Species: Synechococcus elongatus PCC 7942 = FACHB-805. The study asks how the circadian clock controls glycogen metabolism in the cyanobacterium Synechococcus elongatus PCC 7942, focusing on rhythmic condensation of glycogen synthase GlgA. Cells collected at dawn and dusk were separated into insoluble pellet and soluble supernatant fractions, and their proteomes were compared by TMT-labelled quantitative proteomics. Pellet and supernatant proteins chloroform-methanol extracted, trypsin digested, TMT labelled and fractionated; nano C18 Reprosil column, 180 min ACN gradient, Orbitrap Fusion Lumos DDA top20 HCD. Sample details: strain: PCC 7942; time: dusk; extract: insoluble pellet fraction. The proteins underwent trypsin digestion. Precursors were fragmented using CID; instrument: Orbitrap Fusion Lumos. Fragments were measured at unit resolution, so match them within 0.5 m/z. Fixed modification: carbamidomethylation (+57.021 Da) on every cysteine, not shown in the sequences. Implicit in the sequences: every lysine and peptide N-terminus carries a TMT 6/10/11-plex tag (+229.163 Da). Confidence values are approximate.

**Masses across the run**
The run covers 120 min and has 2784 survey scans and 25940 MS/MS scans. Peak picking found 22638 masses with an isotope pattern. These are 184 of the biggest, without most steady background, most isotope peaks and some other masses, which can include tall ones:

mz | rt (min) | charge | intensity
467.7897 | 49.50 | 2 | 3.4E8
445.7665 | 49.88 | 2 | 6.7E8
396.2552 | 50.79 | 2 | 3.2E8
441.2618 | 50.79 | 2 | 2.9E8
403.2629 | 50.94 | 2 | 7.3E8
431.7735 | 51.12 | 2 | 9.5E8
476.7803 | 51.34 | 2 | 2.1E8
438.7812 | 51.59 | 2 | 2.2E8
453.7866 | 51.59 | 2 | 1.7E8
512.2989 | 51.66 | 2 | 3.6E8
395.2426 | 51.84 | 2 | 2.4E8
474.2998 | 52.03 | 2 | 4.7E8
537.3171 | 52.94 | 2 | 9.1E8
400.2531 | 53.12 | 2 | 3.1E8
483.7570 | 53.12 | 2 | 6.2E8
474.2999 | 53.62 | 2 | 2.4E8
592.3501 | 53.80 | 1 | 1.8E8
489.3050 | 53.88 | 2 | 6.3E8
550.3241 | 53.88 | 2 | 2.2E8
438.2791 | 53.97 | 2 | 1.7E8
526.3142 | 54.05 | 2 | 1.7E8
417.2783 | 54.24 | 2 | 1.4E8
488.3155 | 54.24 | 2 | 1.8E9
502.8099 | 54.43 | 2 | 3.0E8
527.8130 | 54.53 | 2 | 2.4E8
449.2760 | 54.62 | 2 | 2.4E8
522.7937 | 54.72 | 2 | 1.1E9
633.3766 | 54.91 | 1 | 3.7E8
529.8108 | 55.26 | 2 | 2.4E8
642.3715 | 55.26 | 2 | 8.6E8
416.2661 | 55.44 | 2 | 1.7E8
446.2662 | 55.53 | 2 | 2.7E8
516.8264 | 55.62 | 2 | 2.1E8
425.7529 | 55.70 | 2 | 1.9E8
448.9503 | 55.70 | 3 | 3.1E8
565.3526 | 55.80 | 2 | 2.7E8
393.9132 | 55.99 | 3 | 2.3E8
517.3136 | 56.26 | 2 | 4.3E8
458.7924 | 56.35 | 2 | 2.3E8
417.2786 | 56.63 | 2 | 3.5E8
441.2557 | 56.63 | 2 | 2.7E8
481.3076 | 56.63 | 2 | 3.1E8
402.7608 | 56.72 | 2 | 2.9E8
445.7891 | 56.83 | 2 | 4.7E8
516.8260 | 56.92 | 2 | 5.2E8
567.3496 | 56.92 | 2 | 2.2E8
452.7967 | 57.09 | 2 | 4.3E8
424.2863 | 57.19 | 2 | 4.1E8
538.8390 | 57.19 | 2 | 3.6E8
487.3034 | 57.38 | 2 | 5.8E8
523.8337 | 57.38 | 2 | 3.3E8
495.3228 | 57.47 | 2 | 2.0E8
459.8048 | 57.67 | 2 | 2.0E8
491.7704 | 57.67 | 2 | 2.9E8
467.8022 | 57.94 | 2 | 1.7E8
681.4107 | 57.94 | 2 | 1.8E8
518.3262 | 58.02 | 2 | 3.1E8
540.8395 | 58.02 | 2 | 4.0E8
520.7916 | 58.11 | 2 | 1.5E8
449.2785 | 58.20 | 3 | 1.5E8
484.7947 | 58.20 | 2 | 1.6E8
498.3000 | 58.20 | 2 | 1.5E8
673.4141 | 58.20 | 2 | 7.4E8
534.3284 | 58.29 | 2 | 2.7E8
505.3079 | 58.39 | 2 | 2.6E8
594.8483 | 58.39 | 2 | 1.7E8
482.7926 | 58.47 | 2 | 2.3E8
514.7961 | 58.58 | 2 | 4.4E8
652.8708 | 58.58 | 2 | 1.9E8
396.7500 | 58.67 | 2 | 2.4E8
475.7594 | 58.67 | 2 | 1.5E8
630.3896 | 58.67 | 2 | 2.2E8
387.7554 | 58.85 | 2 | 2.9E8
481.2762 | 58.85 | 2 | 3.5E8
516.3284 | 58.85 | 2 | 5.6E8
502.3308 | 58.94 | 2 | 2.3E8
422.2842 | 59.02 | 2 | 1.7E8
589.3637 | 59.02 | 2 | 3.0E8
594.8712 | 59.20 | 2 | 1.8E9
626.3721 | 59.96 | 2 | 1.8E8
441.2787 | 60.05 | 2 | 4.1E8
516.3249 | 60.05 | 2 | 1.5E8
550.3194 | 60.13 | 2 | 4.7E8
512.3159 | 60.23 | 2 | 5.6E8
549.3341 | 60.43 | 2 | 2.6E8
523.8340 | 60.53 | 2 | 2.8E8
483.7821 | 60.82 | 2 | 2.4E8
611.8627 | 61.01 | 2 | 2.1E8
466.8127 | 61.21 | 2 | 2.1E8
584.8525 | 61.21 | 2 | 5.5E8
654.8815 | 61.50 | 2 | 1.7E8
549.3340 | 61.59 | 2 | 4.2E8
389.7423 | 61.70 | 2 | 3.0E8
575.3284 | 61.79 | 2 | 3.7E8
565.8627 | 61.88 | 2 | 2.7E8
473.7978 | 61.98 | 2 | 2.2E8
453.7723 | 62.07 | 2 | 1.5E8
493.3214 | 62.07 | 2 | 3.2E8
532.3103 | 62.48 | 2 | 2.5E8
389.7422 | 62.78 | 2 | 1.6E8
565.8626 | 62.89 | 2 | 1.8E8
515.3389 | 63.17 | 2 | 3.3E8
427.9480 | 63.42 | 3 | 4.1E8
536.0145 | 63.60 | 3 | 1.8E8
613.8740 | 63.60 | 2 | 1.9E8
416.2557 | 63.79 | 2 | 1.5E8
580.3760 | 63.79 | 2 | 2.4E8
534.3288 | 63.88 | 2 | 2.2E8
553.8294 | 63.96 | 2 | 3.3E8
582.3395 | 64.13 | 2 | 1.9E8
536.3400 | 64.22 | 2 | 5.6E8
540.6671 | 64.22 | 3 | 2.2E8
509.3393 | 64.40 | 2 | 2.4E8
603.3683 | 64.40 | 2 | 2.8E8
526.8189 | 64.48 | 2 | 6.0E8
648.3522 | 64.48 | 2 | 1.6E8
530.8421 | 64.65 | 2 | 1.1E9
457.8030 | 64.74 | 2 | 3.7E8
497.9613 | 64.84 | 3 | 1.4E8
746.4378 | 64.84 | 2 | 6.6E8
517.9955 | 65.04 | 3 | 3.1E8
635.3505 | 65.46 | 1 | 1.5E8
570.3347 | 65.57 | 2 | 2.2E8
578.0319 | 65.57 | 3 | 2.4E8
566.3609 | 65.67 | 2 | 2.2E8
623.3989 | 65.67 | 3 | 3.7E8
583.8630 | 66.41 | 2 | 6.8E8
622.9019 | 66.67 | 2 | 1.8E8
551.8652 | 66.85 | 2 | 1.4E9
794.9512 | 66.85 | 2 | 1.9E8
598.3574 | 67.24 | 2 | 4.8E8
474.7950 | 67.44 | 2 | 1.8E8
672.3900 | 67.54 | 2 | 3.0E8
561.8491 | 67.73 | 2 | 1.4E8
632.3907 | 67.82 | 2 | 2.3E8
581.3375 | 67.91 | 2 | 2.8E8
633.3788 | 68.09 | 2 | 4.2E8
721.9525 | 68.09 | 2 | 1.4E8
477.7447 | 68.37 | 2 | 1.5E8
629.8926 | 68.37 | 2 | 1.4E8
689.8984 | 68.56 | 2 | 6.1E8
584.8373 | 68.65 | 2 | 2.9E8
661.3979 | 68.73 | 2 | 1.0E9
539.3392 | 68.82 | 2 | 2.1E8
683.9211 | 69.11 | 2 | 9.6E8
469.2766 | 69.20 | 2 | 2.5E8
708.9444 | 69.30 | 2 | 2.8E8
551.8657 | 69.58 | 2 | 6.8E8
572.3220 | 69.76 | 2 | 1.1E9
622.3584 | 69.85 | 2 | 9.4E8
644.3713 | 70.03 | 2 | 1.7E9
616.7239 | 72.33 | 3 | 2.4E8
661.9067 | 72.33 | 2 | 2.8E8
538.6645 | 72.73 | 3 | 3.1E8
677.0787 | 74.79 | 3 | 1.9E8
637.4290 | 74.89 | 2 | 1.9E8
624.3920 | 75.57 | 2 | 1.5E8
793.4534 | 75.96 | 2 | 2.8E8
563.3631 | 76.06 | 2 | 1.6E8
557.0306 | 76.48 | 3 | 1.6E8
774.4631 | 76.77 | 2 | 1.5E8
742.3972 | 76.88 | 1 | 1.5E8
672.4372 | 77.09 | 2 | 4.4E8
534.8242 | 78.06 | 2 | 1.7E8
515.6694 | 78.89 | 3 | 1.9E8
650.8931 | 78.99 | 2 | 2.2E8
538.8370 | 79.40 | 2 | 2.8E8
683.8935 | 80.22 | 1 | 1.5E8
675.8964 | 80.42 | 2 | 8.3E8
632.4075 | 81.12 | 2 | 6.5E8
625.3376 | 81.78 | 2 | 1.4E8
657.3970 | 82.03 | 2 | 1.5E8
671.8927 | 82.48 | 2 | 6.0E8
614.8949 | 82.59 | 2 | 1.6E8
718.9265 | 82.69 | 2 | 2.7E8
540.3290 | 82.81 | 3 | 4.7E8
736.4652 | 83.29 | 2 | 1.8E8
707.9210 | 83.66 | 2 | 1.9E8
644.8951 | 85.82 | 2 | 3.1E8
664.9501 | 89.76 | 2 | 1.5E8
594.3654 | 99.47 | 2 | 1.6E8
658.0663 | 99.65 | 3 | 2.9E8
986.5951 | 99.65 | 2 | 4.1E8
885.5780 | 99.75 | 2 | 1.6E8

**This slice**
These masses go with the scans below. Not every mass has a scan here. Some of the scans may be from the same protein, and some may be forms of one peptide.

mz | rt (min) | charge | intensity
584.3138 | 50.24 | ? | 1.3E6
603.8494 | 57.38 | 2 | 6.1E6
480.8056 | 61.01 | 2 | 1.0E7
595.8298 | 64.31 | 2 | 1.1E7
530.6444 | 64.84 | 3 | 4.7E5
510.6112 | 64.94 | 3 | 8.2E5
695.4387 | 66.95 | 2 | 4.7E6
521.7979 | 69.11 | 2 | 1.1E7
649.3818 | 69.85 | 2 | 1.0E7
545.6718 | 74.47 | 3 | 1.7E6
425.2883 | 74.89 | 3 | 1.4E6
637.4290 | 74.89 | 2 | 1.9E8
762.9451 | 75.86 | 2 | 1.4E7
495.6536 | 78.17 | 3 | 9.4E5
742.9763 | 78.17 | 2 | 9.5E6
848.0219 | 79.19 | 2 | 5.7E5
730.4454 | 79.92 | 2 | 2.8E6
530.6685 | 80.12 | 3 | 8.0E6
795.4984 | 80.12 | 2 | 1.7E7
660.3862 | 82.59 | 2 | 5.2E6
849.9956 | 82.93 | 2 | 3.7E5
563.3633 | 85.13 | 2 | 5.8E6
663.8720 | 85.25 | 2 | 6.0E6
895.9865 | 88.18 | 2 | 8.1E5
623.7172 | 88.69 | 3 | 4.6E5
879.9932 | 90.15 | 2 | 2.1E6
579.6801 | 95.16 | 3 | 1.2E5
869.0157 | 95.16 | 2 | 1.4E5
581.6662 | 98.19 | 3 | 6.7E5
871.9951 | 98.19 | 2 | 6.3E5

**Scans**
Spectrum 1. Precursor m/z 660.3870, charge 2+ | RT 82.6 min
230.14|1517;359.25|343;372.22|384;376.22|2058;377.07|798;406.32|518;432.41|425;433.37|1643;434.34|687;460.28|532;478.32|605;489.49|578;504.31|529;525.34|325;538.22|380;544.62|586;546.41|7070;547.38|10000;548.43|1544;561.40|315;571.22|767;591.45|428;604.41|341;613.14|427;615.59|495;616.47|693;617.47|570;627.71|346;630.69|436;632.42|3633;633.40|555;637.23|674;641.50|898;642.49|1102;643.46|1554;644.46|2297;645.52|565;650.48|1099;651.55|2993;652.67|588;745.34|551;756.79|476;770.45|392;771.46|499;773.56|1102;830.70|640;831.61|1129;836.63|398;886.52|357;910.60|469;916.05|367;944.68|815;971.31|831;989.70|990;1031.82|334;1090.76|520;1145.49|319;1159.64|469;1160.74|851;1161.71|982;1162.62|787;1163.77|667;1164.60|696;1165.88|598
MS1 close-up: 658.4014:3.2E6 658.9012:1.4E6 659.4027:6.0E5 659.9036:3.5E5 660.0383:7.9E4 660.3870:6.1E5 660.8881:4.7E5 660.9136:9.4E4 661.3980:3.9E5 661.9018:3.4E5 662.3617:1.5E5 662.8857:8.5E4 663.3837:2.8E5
Putative IDs:
1) GFLGNLLSNR (confidence 99%)
Peak labels:
y3+	376.22
y4+	489.49
y7+	773.56
y8+	886.52
b3+	547.38
b4+	604.41
b6+	831.61
b7+	944.68
b8+	1031.82
a2+	406.32
precursor-H2O++	651.55
b3+ isotope	548.43

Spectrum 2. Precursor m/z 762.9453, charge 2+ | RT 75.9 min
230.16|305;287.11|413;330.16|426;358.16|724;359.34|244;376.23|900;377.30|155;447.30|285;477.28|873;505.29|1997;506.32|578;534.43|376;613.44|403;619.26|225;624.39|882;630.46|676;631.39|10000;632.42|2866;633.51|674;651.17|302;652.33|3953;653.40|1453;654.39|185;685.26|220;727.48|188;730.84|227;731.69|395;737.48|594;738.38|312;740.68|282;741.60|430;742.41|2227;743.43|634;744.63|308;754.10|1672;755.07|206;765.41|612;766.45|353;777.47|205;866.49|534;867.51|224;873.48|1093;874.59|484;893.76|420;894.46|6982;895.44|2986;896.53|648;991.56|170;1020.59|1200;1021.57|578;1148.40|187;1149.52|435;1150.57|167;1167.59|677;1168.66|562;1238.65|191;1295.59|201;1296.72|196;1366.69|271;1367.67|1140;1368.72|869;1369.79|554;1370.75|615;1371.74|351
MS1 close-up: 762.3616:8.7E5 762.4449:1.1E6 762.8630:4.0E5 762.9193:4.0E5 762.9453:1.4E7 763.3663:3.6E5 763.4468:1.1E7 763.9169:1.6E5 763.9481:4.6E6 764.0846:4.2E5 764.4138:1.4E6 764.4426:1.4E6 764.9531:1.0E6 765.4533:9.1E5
Putative IDs:
1) GAFFIEPGTK (confidence 99%)
Peak labels:
y1+	376.23
y3+	534.43
y4+	631.39
y6+	873.48
y7+	1020.59
y8+	1167.59
y9+	1238.65
b1+	287.11
b2+	358.16
b3+	505.29
b4+	652.33
b5+	765.41
b6+	894.46
b7+	991.56
y4-H2O+	613.44
y5-H2O+	742.41
a2+	330.16
a4+	624.39
a5+	737.48
a6+	866.49
y2+ or a3+	477.28
precursor-H2O++	754.10
b2+ isotope	359.34
y1+ isotope	377.30
b3+ isotope	506.32
y4+ isotope	632.42
b4+ isotope	653.40
b5+ isotope	766.45
y6+ isotope	874.59
b6+ isotope	895.44
y7+ isotope	1021.57
y8+ isotope	1168.66

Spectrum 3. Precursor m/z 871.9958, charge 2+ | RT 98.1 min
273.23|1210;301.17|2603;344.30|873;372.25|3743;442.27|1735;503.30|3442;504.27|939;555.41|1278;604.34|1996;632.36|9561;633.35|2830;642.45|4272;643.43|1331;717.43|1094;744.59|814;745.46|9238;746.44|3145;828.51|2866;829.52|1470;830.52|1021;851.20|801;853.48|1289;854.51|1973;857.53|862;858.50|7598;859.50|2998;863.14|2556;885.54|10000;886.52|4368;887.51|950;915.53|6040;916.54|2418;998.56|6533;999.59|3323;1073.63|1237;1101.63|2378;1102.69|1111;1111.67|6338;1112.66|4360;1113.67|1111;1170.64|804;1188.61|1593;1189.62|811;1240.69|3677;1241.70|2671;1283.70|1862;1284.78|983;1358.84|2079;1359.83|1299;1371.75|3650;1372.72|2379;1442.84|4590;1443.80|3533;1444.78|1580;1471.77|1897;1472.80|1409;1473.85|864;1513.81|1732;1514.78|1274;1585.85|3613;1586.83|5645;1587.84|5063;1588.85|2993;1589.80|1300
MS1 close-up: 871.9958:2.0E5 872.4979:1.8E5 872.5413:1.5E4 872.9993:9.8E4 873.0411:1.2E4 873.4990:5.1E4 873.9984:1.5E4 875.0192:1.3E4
Putative IDs:
1) AAMELLGWSIGLPR (confidence 99%)
Peak labels:
y4+	442.27
y5+	555.41
y6+	642.45
y7+	828.51
y8+	885.54
y9+	998.56
y10+	1111.67
y11+	1240.69
y12+	1371.75
y13+	1442.84
b1+	301.17
b2+	372.25
b3+	503.30
b4+	632.36
b5+	745.46
b6+	858.50
b7+	915.53
b8+	1101.63
b9+	1188.61
b11+	1358.84
b12+	1471.77
b9-H2O+	1170.64
b10-H2O+	1283.70
a1+	273.23
a2+	344.30
a4+	604.34
a5+	717.43
a8+	1073.63
precursor-H2O++	863.14
b3+ isotope	504.27
b4+ isotope	633.35
y6+ isotope	643.43
b5+ isotope	746.44
y7+ isotope	829.52
b6+ isotope	859.50
y8+ isotope	886.52
b7+ isotope	916.54
y9+ isotope	999.59
b8+ isotope	1102.69
y10+ isotope	1112.66
b9+ isotope	1189.62
y11+ isotope	1241.70
b10-H2O+ isotope	1284.78
b11+ isotope	1359.83
y12+ isotope	1372.72
y13+ isotope	1443.80
b12+ isotope	1472.80

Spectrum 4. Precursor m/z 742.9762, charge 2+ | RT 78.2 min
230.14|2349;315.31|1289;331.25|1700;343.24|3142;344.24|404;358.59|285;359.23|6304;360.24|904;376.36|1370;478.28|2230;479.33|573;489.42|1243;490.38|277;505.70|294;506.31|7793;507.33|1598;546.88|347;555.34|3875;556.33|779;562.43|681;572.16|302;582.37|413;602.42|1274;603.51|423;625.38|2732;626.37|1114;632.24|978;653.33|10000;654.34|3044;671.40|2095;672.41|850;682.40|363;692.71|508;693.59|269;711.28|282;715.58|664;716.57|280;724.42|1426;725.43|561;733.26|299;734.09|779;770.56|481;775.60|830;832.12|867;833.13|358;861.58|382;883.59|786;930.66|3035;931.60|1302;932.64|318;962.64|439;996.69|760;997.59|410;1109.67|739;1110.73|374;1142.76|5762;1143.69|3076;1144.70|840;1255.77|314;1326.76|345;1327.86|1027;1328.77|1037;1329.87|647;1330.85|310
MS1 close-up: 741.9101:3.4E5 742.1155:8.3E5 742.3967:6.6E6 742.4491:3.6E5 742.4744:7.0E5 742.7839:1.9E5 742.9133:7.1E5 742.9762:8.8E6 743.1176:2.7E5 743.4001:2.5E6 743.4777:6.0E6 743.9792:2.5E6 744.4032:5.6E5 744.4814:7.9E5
Putative IDs:
1) LPDSQILLK (confidence 99%)
Peak labels:
y1+	376.36
y2+	489.42
y3+	602.42
y4+	715.58
y6+	930.66
y8+	1142.76
b1+	343.24
b3+	555.34
b5+	770.56
b6+	883.59
b7+	996.69
b8+	1109.67
b4-NH3+	625.38
a1+	315.31
precursor-H2O++	734.09
y2+ isotope	490.38
b3+ isotope	556.33
y3+ isotope	603.51
b4-NH3+ isotope	626.37
y4+ isotope	716.57
y6+ isotope	931.60
b7+ isotope	997.59
b8+ isotope	1110.73
y8+ isotope	1143.69

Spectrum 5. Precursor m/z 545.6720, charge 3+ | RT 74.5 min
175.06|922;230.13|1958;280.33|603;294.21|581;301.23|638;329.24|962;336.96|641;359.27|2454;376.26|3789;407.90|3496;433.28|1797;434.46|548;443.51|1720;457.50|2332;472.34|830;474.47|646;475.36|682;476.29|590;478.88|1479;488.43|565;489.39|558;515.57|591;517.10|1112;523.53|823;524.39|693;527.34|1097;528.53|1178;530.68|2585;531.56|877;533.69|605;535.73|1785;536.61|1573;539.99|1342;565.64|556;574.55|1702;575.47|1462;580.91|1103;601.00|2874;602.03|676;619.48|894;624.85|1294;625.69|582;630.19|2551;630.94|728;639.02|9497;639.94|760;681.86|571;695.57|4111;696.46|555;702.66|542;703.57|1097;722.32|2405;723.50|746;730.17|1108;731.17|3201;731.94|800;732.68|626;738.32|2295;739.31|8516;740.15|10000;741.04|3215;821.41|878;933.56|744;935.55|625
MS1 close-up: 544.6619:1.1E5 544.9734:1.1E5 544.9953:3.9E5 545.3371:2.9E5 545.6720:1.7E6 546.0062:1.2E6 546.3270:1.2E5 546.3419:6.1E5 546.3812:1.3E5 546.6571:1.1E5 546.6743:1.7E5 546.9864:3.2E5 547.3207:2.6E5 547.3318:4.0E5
Putative IDs:
1) KLNVFSEIAR (confidence 99%)
Peak labels:
y1+	175.06
y3+	359.27
y4+	488.43
y6+	722.32
y7+	821.41
y8+	935.55
b1++	294.21
b3++	407.90
b4++	457.50
b6++	574.55
b7++	639.02
b8++	695.57
b9++	731.17
precursor-H2O+++	539.99
y6+ isotope	723.50

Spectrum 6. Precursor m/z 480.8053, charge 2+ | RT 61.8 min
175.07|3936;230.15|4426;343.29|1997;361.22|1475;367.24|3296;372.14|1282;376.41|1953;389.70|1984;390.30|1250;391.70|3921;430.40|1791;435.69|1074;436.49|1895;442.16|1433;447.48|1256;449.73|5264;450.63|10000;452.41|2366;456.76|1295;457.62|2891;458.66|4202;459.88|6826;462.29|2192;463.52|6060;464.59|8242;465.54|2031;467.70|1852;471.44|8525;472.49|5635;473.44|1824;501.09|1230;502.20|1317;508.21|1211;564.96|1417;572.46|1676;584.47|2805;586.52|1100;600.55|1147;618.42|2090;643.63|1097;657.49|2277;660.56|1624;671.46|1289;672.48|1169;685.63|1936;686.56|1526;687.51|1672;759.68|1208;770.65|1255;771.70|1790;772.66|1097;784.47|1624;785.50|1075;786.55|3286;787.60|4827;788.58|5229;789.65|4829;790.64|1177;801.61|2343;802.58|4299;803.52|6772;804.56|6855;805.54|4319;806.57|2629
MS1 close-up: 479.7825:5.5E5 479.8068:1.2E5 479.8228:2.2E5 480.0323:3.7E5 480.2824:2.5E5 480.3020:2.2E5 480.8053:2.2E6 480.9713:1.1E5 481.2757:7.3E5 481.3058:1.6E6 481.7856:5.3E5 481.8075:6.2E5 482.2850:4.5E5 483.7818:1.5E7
Putative IDs:
1) LSVASVR (confidence 40%)
2) none of these (confidence 60%)
Peak labels:
y1+	175.07
y3+	361.22
y6+	618.42
b1+	343.29
b2+	430.40
b5+	687.51
b6+	786.55

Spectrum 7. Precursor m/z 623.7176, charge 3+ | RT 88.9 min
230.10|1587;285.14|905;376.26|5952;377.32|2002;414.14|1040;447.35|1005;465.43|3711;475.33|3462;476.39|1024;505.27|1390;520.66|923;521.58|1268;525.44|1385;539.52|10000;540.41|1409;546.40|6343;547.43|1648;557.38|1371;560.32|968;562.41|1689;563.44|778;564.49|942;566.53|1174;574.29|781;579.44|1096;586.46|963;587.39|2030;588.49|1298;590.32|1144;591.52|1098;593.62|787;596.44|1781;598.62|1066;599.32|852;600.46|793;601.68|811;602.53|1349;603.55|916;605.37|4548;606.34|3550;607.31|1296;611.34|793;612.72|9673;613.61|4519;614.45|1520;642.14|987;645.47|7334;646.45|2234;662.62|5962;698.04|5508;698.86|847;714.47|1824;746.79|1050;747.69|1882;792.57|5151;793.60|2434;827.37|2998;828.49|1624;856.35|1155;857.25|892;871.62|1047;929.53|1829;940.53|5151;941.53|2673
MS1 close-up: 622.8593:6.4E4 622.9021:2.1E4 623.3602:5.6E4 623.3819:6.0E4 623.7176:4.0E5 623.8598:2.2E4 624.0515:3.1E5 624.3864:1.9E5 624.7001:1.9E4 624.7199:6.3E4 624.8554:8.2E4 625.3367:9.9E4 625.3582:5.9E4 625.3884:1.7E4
Putative IDs:
1) DLAGQIIHFVAVK (confidence 99%)
Peak labels:
y1+	376.26
y2+	475.33
y3+	546.40
y4+	645.47
y5+	792.57
y6+	929.53
y6++	465.43
b4+	586.46
b5+	714.47
b6+	827.37
b6++	414.14
b7+	940.53
b8++	539.52
b9++	612.72
b10++	662.62
b11++	698.04
b12++	747.69
y1+ isotope	377.32
y2+ isotope	476.39
y3+ isotope	547.43
y4+ isotope	646.45
y5+ isotope	793.60
b6+ isotope	828.49
b7+ isotope	941.53

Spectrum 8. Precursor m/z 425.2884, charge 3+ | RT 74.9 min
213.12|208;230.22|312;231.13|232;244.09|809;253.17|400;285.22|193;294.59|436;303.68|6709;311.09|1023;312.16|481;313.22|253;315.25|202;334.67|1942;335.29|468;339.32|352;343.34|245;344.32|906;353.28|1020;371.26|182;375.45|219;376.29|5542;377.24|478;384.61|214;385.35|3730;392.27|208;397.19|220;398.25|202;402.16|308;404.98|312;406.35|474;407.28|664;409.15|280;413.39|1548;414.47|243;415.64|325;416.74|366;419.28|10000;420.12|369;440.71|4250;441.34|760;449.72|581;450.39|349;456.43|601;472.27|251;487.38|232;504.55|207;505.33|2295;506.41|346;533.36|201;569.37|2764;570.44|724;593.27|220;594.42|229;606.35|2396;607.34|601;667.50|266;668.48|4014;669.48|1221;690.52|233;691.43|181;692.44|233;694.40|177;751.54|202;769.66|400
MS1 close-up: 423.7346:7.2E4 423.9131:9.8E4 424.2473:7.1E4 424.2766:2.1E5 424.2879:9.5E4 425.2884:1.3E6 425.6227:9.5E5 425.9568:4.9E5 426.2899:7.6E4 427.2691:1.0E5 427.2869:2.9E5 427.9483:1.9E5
Putative IDs:
1) LIIVTEK (confidence 99%)
Peak labels:
y1+	376.29
y2+	505.33
y3+	606.35
y3++	303.68
y4++	353.28
b1+	343.34
b2+	456.43
b3+	569.37
b4+	668.48
b4++	334.67
b5++	385.35
y4-H2O++	344.32
b5-H2O+	751.54
b6-H2O++	440.71
a1+	315.25
precursor-H2O+++	419.28
y1+ isotope	377.24
y2+ isotope	506.41
b3+ isotope	570.44
y3+ isotope	607.34
b4+ isotope	669.48

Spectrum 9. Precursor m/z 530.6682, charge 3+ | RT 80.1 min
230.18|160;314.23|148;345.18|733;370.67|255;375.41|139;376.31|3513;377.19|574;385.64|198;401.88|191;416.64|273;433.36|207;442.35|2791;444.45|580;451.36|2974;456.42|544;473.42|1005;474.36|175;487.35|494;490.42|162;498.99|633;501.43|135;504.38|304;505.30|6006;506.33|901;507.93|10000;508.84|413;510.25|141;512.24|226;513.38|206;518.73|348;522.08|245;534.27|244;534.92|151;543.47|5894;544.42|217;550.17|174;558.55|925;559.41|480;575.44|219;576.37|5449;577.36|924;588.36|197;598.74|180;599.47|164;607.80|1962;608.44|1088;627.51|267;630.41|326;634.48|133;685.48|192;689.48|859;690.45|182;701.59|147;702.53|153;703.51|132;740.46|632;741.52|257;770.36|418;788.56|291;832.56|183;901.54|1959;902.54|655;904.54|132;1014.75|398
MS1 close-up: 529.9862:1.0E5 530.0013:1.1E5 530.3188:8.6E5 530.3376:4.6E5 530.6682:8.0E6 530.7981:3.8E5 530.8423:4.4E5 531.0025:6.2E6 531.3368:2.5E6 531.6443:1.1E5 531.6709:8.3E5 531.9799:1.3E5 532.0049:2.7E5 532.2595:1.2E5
Putative IDs:
1) LLSGTSLLAEK (confidence 99%)
Peak labels:
y1+	376.31
y2+	505.30
y3+	576.37
y4+	689.48
b2+	456.42
b6+	788.56
b7+	901.54
b7++	451.36
b8+	1014.75
b8++	507.93
b10++	607.80
b7-H2O++	442.35
b8-H2O++	498.99
b9++ or b3+	543.47
y1+ isotope	377.19
y2+ isotope	506.33
y3+ isotope	577.36
y4+ isotope	690.45
b7+ isotope	902.54

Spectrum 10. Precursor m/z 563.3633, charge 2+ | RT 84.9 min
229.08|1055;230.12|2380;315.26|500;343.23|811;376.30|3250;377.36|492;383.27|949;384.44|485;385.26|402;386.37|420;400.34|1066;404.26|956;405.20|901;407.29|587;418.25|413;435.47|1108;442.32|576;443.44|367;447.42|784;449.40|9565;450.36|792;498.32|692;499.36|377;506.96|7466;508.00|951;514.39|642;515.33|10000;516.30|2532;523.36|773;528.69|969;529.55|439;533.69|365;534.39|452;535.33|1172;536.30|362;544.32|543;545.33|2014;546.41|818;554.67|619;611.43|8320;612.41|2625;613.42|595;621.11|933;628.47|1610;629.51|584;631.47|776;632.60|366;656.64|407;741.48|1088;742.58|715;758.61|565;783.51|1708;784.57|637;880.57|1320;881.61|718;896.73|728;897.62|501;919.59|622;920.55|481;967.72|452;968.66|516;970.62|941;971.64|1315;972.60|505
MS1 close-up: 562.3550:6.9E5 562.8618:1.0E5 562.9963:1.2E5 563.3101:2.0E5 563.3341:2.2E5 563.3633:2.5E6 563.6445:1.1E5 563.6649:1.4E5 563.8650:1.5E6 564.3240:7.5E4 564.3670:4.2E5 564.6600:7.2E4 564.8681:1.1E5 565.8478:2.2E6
Putative IDs:
1) LGDILRPL (confidence 99%)
Peak labels:
y2+	229.08
y3+	385.26
y5+	611.43
y7+	783.51
b1+	343.23
b2+	400.34
b3+	515.33
b4+	628.47
b5+	741.48
b6+	897.62
b6++	449.40
b6-NH3+	880.57
a1+	315.26
y7-H2O++ or b2-NH3+	383.27
b3+ isotope	516.30
y5+ isotope	612.41
b4+ isotope	629.51
y7+ isotope	784.57
b6-NH3+ isotope	881.61

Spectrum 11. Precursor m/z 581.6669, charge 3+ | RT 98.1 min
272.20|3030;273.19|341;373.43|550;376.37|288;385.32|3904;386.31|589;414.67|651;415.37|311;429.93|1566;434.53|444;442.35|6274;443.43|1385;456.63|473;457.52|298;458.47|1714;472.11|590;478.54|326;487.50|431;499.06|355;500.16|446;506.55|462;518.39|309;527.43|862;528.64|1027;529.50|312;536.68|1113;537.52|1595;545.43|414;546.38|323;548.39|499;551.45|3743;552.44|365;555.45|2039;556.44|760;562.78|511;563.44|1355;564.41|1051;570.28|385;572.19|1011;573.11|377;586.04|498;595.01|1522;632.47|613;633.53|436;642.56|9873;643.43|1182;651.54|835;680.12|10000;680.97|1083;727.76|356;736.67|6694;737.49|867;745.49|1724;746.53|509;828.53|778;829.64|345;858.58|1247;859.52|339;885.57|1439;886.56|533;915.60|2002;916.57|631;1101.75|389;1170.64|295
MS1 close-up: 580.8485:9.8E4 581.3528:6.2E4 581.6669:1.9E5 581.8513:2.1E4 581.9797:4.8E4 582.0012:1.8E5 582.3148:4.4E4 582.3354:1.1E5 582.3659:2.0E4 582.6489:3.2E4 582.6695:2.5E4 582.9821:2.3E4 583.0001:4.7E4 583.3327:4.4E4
The same neutral mass as scan 3, in a different charge state and at about the same time. Recurring here: scan 3's b6+, b7+, b8+, y4+, y5+, y6+, y7+ and y8+.
Putative IDs:
1) AAMELLGWSIGLPR (confidence 99%)
Peak labels:
y2+	272.20
y3+	385.32
y4+	442.35
y5+	555.45
y6+	642.56
y7+	828.53
y8+	885.57
b4+	632.47
b5+	745.49
b6+	858.58
b6++	429.93
b7+	915.60
b7++	458.47
b8+	1101.75
b8++	551.45
b9++	595.01
b10++	651.54
b11++	680.12
b12++	736.67
y5-H2O+	537.52
b9-H2O+	1170.64
y3+ isotope	386.31
y6+ isotope	643.43
b5+ isotope	746.53
y7+ isotope	829.64
b6+ isotope	859.52
y8+ isotope	886.56
b7+ isotope	916.57

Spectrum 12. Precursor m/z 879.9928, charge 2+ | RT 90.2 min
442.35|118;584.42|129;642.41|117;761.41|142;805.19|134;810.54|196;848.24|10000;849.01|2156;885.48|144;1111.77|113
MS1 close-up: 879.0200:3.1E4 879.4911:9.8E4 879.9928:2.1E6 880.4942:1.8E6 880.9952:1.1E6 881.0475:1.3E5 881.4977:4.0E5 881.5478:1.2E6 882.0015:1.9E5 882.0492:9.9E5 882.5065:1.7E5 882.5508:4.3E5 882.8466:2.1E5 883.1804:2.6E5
Relative to scan 11, this peptide measures about 15.99 Da heavier. Shared peaks include that scan's y4+ and y6+. Moved by the same mass: scan 11's b5+ to 761.41.
Putative IDs:
1) AAM(+15.99)ELLGWSIGLPR (confidence 90%)
Peak labels:
y4+	442.35
y6+	642.41
b5+	761.41

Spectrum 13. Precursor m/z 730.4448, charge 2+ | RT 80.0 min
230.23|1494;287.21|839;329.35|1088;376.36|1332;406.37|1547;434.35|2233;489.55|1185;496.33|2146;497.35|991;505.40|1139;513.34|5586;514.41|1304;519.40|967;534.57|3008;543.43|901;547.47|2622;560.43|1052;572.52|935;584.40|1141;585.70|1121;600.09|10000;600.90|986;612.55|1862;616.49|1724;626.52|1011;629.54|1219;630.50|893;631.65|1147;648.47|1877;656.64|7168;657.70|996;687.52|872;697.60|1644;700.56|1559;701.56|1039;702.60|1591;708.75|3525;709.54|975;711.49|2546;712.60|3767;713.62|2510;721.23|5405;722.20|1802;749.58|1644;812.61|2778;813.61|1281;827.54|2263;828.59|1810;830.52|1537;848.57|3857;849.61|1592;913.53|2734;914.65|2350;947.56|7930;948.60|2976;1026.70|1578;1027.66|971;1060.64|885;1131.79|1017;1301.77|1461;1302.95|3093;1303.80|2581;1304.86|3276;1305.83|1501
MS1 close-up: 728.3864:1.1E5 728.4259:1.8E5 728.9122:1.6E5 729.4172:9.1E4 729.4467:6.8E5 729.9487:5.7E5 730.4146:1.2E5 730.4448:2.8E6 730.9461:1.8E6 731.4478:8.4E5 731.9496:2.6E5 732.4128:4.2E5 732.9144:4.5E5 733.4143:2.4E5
Putative IDs:
1) GFLTTVVPLQR (confidence 99%)
Peak labels:
y4+	513.34
y5+	612.55
y6+	711.49
y7+	812.61
y8+	913.53
y9+	1026.70
b1+	287.21
b2+	434.35
b3+	547.47
b4+	648.47
b5+	749.58
b6+	848.57
b7+	947.56
y4-NH3+	496.33
b6-H2O+	830.52
a2+	406.37
a3+	519.40
precursor-H2O++	721.23
y4+ isotope	514.41
y7+ isotope	813.61
b6+ isotope	849.61
b7+ isotope	948.60
y9+ isotope	1027.66

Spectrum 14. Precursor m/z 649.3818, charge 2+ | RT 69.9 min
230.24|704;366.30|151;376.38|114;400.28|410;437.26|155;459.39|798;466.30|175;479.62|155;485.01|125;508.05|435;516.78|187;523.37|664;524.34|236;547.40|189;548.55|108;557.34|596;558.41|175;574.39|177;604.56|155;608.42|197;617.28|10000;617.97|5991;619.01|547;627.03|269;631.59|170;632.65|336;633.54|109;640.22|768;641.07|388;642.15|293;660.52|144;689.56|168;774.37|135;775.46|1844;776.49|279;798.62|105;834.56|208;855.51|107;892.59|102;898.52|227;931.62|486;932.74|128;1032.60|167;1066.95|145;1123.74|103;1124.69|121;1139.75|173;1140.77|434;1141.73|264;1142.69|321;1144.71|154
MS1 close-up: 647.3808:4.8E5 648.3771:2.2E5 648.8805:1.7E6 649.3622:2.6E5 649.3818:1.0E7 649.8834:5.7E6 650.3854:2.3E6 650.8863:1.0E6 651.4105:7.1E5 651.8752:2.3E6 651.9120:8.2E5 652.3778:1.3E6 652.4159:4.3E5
Putative IDs:
1) GIFIDM(+15.99)K (confidence 90%)
Peak labels:
y2+	523.37
y5+	898.52
b2+	400.28
b5+	775.46
y2+ isotope	524.34
b5+ isotope	776.49

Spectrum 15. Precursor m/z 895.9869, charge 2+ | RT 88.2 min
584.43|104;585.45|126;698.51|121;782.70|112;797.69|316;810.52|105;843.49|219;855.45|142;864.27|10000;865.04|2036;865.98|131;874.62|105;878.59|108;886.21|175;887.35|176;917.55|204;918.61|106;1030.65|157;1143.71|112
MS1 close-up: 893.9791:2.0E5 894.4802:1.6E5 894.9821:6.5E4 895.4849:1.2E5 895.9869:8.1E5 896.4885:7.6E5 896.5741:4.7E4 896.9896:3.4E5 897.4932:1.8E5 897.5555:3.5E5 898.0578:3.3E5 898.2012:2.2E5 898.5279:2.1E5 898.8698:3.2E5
Putative IDs:
1) AAM(+15.99)ELLGW(+31.99)SIGLPR (confidence 35%)
2) none of these (confidence 65%)
Peak labels:
y8+	917.55
y7-NH3+	843.49
y8+ isotope	918.61

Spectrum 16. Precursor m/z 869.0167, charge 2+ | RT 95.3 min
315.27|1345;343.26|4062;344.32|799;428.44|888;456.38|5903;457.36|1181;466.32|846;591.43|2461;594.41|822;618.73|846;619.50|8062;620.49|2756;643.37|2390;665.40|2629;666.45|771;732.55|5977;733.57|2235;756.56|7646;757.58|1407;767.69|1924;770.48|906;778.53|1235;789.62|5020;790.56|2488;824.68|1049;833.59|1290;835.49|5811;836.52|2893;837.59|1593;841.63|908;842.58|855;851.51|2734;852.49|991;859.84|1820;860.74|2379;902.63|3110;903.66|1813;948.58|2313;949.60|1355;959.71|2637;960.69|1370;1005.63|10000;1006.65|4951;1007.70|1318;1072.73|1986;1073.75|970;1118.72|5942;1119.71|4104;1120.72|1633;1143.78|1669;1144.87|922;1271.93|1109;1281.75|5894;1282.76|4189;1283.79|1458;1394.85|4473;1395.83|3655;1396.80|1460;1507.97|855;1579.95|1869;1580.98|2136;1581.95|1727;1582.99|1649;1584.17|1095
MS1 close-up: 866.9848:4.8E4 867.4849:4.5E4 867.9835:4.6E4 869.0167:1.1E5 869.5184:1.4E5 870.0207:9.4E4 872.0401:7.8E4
Putative IDs:
1) LLYLGLGLAQAGYR (confidence 99%)
Peak labels:
y4+	466.32
y5+	594.41
y6+	665.40
y7+	778.53
y8+	835.49
y9+	948.58
y10+	1005.63
y11+	1118.72
y12+	1281.75
y13+	1394.85
b1+	343.26
b2+	456.38
b3+	619.50
b4+	732.55
b5+	789.62
b6+	902.63
b7+	959.71
b8+	1072.73
b9+	1143.78
b10+	1271.93
a1+	315.27
a2+	428.44
a3+	591.43
b2+ isotope	457.36
b3+ isotope	620.49
y6+ isotope	666.45
b4+ isotope	733.57
b5+ isotope	790.56
y8+ isotope	836.52
b6+ isotope	903.66
y9+ isotope	949.60
b7+ isotope	960.69
y10+ isotope	1006.65
b8+ isotope	1073.75
y11+ isotope	1119.71
b9+ isotope	1144.87
y12+ isotope	1282.76
y13+ isotope	1395.83

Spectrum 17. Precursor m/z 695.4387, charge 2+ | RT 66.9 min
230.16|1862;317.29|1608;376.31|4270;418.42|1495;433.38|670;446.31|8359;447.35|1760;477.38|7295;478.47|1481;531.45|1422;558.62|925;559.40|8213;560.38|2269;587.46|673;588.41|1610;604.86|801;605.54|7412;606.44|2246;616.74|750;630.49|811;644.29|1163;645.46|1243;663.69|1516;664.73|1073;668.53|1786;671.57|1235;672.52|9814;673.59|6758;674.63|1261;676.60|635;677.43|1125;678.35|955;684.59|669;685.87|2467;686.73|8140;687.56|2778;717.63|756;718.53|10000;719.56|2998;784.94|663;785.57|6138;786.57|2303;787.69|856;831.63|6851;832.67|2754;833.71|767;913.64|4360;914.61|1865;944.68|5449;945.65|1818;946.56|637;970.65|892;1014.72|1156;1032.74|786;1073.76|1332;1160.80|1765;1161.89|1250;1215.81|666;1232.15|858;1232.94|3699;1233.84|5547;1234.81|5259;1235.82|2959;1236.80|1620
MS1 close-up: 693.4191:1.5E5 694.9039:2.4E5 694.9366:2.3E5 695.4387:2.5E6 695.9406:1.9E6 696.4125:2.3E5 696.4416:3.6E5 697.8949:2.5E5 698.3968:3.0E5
Putative IDs:
1) SEIILQTK (confidence 99%)
Peak labels:
y1+	376.31
y2+	477.38
y3+	605.54
y4+	718.53
y5+	831.63
y6+	944.68
y7+	1073.76
b1+	317.29
b2+	446.31
b3+	559.40
b4+	672.52
b5+	785.57
b6+	913.64
b7+	1014.72
y3-H2O+	587.46
y3-NH3+	588.41
a2+	418.42
a3+	531.45
precursor-H2O++	686.73
b2+ isotope	447.35
y2+ isotope	478.47
b3+ isotope	560.38
y3+ isotope	606.44
y4+ isotope	719.56
b5+ isotope	786.57
y5+ isotope	832.67
b6+ isotope	914.61
y6+ isotope	945.65

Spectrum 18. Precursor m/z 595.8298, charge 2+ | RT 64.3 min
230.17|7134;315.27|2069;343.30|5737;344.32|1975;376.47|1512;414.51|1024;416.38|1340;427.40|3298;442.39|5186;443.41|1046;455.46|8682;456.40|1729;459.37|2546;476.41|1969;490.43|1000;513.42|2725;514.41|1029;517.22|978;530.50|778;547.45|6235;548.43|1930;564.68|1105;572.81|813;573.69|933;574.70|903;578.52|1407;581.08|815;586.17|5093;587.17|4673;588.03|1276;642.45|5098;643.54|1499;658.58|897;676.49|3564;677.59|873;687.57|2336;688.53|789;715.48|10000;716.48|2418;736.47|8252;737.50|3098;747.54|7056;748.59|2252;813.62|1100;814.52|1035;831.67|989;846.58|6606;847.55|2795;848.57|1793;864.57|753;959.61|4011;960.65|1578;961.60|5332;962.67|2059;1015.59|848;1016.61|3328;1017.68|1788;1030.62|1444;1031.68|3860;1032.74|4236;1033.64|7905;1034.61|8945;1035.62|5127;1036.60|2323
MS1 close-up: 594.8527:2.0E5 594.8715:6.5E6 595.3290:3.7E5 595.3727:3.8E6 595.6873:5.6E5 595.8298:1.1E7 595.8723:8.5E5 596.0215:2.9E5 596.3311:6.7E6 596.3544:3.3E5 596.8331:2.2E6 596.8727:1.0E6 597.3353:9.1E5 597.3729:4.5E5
Putative IDs:
1) PQPYPFGR (confidence 99%)
Peak labels:
y4+	476.41
y6+	736.47
y7+	864.57
b2+	455.46
b4+	715.48
b6+	959.61
b7+	1016.61
a2+	427.40
b2+ isotope	456.40
b4+ isotope	716.48
y6+ isotope	737.50
b6+ isotope	960.65
b7+ isotope	1017.68

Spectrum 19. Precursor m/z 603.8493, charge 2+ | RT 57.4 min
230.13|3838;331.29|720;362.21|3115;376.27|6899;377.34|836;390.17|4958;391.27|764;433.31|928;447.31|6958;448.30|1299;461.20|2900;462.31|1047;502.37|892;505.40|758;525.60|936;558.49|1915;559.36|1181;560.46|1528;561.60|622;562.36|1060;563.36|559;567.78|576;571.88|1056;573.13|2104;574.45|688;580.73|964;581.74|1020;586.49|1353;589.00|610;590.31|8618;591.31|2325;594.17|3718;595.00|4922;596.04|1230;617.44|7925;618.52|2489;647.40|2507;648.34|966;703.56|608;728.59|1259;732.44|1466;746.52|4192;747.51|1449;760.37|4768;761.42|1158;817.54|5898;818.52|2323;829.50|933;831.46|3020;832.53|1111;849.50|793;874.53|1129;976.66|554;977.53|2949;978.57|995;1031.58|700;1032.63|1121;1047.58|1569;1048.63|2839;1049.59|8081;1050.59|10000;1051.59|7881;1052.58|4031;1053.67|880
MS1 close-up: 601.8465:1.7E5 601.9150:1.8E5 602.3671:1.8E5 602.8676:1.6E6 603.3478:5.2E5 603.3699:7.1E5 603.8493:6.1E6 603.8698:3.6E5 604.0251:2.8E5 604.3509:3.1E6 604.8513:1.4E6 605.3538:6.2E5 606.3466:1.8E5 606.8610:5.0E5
Putative IDs:
1) CAEGIAK (confidence 99%)
Peak labels:
y1+	376.27
y2+	447.31
y3+	560.46
y4+	617.44
y5+	746.52
y6+	817.54
b1+	390.17
b2+	461.20
b3+	590.31
b4+	647.40
b5+	760.37
b6+	831.46
a1+	362.21
a2+	433.31
a3+	562.36
a5+	732.44
precursor-H2O++	595.00
y1+ isotope	377.34
b1+ isotope	391.27
y2+ isotope	448.30
b2+ isotope	462.31
y3+ isotope	561.60
b3+ isotope	591.31
y4+ isotope	618.52
b4+ isotope	648.34
y5+ isotope	747.51
b5+ isotope	761.42
y6+ isotope	818.52
b6+ isotope	832.53

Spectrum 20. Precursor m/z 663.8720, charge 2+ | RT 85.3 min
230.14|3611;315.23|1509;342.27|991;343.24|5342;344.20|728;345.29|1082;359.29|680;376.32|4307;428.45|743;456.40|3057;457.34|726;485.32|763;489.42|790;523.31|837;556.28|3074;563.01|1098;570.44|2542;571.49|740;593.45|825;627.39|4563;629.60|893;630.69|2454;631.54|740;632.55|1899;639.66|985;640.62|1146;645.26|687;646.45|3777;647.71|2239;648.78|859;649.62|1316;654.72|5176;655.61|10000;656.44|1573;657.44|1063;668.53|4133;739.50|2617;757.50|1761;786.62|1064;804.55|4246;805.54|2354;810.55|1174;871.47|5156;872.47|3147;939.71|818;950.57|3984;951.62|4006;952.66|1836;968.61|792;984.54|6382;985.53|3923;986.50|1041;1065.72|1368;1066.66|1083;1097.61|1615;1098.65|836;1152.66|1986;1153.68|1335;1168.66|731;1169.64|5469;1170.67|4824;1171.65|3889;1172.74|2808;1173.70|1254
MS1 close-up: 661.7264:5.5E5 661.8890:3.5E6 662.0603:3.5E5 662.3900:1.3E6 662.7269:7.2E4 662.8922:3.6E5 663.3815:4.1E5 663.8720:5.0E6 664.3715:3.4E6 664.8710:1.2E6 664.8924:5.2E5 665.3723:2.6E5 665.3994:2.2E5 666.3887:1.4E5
Putative IDs:
1) LLNSFFNSR (confidence 99%)
Peak labels:
y3+	376.32
y4+	523.31
y6+	757.50
y7+	871.47
y8+	984.54
b1+	343.24
b2+	456.40
b3+	570.44
b5+	804.55
b6+	951.62
b7+	1065.72
b8+	1152.66
y3-NH3+	359.29
b5-H2O+	786.62
a1+	315.23
a2+	428.45
precursor-H2O++	654.72
b2+ isotope	457.34
b3+ isotope	571.49
b5+ isotope	805.54
y7+ isotope	872.47
b6+ isotope	952.66
y8+ isotope	985.53
b7+ isotope	1066.66
b8+ isotope	1153.68

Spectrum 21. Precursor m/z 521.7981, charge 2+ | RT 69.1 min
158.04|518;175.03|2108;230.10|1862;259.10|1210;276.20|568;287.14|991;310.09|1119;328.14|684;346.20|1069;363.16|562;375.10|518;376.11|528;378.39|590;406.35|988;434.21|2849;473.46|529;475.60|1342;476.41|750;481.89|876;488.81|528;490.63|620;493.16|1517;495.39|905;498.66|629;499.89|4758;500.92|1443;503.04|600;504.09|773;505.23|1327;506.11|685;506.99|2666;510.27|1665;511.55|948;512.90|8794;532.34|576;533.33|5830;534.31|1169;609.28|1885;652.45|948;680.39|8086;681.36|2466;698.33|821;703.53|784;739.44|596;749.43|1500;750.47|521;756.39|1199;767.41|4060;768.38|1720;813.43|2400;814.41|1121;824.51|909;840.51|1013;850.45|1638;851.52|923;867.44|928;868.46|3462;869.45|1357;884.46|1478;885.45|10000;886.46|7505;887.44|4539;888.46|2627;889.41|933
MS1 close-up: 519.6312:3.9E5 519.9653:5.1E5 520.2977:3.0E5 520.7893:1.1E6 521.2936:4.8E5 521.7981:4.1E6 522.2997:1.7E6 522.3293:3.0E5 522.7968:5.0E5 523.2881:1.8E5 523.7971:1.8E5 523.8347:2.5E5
Putative IDs:
1) GFVFSTR (confidence 99%)
Peak labels:
y1+	175.03
y2+	276.20
y3+	363.16
y4+	510.27
y5+	609.28
y6+	756.39
b1+	287.14
b2+	434.21
b3+	533.33
b4+	680.39
b5+	767.41
b6+	868.46
y1-NH3+	158.04
y3-NH3+	346.20
b5-H2O+	749.43
b6-H2O+	850.45
a3+	505.23
a6+	840.51
a1+ or y2-NH3+	259.10
precursor-H2O++	512.90
b3+ isotope	534.31
b4+ isotope	681.36
b5-H2O+ isotope	750.47
b5+ isotope	768.38
b6-H2O+ isotope	851.52
b6+ isotope	869.45

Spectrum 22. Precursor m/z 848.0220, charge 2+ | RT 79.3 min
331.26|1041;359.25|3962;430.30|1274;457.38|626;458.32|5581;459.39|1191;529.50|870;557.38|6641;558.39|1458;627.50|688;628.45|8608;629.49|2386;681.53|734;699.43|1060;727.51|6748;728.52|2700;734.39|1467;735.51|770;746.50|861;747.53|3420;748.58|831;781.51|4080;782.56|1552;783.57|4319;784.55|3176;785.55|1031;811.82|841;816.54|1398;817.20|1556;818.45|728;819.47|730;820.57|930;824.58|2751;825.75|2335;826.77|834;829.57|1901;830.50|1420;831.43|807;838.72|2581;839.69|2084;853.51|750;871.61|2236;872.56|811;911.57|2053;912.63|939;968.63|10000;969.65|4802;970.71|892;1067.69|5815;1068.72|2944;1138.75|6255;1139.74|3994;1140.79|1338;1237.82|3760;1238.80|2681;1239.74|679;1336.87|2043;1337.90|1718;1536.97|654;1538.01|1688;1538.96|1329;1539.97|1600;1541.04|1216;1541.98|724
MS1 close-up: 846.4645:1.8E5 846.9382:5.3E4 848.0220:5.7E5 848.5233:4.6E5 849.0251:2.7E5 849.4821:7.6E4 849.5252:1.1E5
Putative IDs:
1) EVVAVGSPVLQVIR (confidence 99%)
Peak labels:
y7+	824.58
y8+	911.57
y9+	968.63
y10+	1067.69
y11+	1138.75
y12+	1237.82
y13+	1336.87
b1+	359.25
b2+	458.32
b3+	557.38
b7+	871.61
b7-H2O+	853.51
a1+	331.26
a2+	430.30
a3+	529.50
a5+	699.43
y5+ or b4+	628.45
y6+ or b5+	727.51
b2+ isotope	459.39
b3+ isotope	558.39
b7+ isotope	872.56
y8+ isotope	912.63
y9+ isotope	969.65
y10+ isotope	1068.72
y11+ isotope	1139.74
y12+ isotope	1238.80
y13+ isotope	1337.90

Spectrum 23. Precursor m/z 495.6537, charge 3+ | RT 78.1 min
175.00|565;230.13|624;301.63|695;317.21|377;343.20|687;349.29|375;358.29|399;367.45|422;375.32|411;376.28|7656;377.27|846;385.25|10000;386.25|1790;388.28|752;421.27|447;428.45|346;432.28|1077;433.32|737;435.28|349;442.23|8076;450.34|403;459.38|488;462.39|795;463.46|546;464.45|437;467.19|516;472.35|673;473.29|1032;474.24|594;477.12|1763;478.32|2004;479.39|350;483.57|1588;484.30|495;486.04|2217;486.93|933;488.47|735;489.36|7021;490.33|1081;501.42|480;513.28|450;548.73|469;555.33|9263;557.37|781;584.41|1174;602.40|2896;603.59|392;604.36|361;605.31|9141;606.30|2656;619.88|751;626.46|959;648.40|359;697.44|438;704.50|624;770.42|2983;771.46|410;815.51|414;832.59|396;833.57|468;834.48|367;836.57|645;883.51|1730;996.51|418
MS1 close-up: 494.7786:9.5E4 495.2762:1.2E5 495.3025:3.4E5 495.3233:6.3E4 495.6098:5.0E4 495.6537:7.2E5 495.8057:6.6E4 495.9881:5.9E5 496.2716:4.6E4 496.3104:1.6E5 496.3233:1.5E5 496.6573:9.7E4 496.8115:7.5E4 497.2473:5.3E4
Same neutral mass as scan 4, at another charge and at about the same time. Shared peaks include scan 4's b1+, b5+, b6+, b7+, y1+, y2+ and y3+.
Putative IDs:
1) LPDSQILLK (confidence 99%)
Peak labels:
y1+	376.28
y2+	489.36
y3+	602.40
b1+	343.20
b5+	770.42
b6+	883.51
b6++	442.23
b7+	996.51
y2-NH3+	472.35
y3-H2O+	584.41
b3+ or b8++	555.33
y1+ isotope	377.27
y2+ isotope	490.33
y3+ isotope	603.59
b5+ isotope	771.46

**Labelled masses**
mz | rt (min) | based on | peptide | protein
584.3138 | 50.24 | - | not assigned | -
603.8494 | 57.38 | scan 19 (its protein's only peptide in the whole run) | CAEGIAK | menB (rests on one peptide)
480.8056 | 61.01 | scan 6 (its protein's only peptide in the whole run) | LSVASVR (only a guess) | Elongator protein 3/MiaB/NifB (Q31MN7), if the peptide is right (rests on one peptide)
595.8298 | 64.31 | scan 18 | PQPYPFGR | dapA
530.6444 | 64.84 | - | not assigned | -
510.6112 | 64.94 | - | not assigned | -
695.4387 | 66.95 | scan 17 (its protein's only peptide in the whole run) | SEIILQTK | NADP-dependent oxidoreductase domain-containing protein (Q31ME2) (rests on one peptide)
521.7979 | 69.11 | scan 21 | GFVFSTR | ATPase (Q31RV6)
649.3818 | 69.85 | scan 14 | GIFIDM(+15.99)K | lepA
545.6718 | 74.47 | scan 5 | KLNVFSEIAR | ATPase (Q31RV6)
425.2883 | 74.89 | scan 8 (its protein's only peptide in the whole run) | LIIVTEK | Nitrogen regulatory protein P-II (Q31N63) (rests on one peptide)
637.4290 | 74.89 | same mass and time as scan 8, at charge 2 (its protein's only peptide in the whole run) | LIIVTEK | Nitrogen regulatory protein P-II (Q31N63) (rests on one peptide)
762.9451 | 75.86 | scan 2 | GAFFIEPGTK | bipA
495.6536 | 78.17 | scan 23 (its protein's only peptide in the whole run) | LPDSQILLK | Transposase (Q31R92) (rests on one peptide)
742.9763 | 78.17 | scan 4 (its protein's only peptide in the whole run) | LPDSQILLK | Transposase (Q31R92) (rests on one peptide)
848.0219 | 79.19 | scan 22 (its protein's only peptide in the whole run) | EVVAVGSPVLQVIR | coaE (rests on one peptide)
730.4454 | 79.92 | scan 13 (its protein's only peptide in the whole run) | GFLTTVVPLQR | Lipase (Q31M50) (rests on one peptide)
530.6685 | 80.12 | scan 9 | LLSGTSLLAEK | glmS
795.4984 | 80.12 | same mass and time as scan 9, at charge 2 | LLSGTSLLAEK | glmS
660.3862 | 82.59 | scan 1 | GFLGNLLSNR | atpF
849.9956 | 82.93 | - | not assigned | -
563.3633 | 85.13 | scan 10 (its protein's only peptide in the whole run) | LGDILRPL | psbH (rests on one peptide)
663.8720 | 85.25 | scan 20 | LLNSFFNSR | ATPase (Q31RV6)
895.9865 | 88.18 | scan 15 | AAM(+15.99)ELLGW(+31.99)SIGLPR (only a guess) | dapA, if the peptide is right
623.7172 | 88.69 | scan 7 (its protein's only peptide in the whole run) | DLAGQIIHFVAVK | Diguanylate cyclase/phosphodiesterase with PAS/PAC sensor(S) (Q31M30) (rests on one peptide)
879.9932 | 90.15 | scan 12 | AAM(+15.99)ELLGWSIGLPR | dapA
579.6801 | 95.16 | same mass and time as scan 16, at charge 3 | LLYLGLGLAQAGYR | Gluconokinase (Q31RY9)
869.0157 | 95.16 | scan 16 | LLYLGLGLAQAGYR | Gluconokinase (Q31RY9)
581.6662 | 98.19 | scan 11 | AAMELLGWSIGLPR | dapA
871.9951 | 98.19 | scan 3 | AAMELLGWSIGLPR | dapA

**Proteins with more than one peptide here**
- Scans 3, 11, 12 and 18: 2 peptides of 4-hydroxy-tetrahydrodipicolinate synthase (dapA, Q31M42). These scans cover residues 2-9 and 260-273 of its 299 residues. Scan 15 may belong here too.
- Scans 5, 20 and 21: 3 peptides of ATPase (Synpcc7942_0181, Q31RV6). These scans cover residues 44-52, 319-328 and 355-361 of its 457 residues.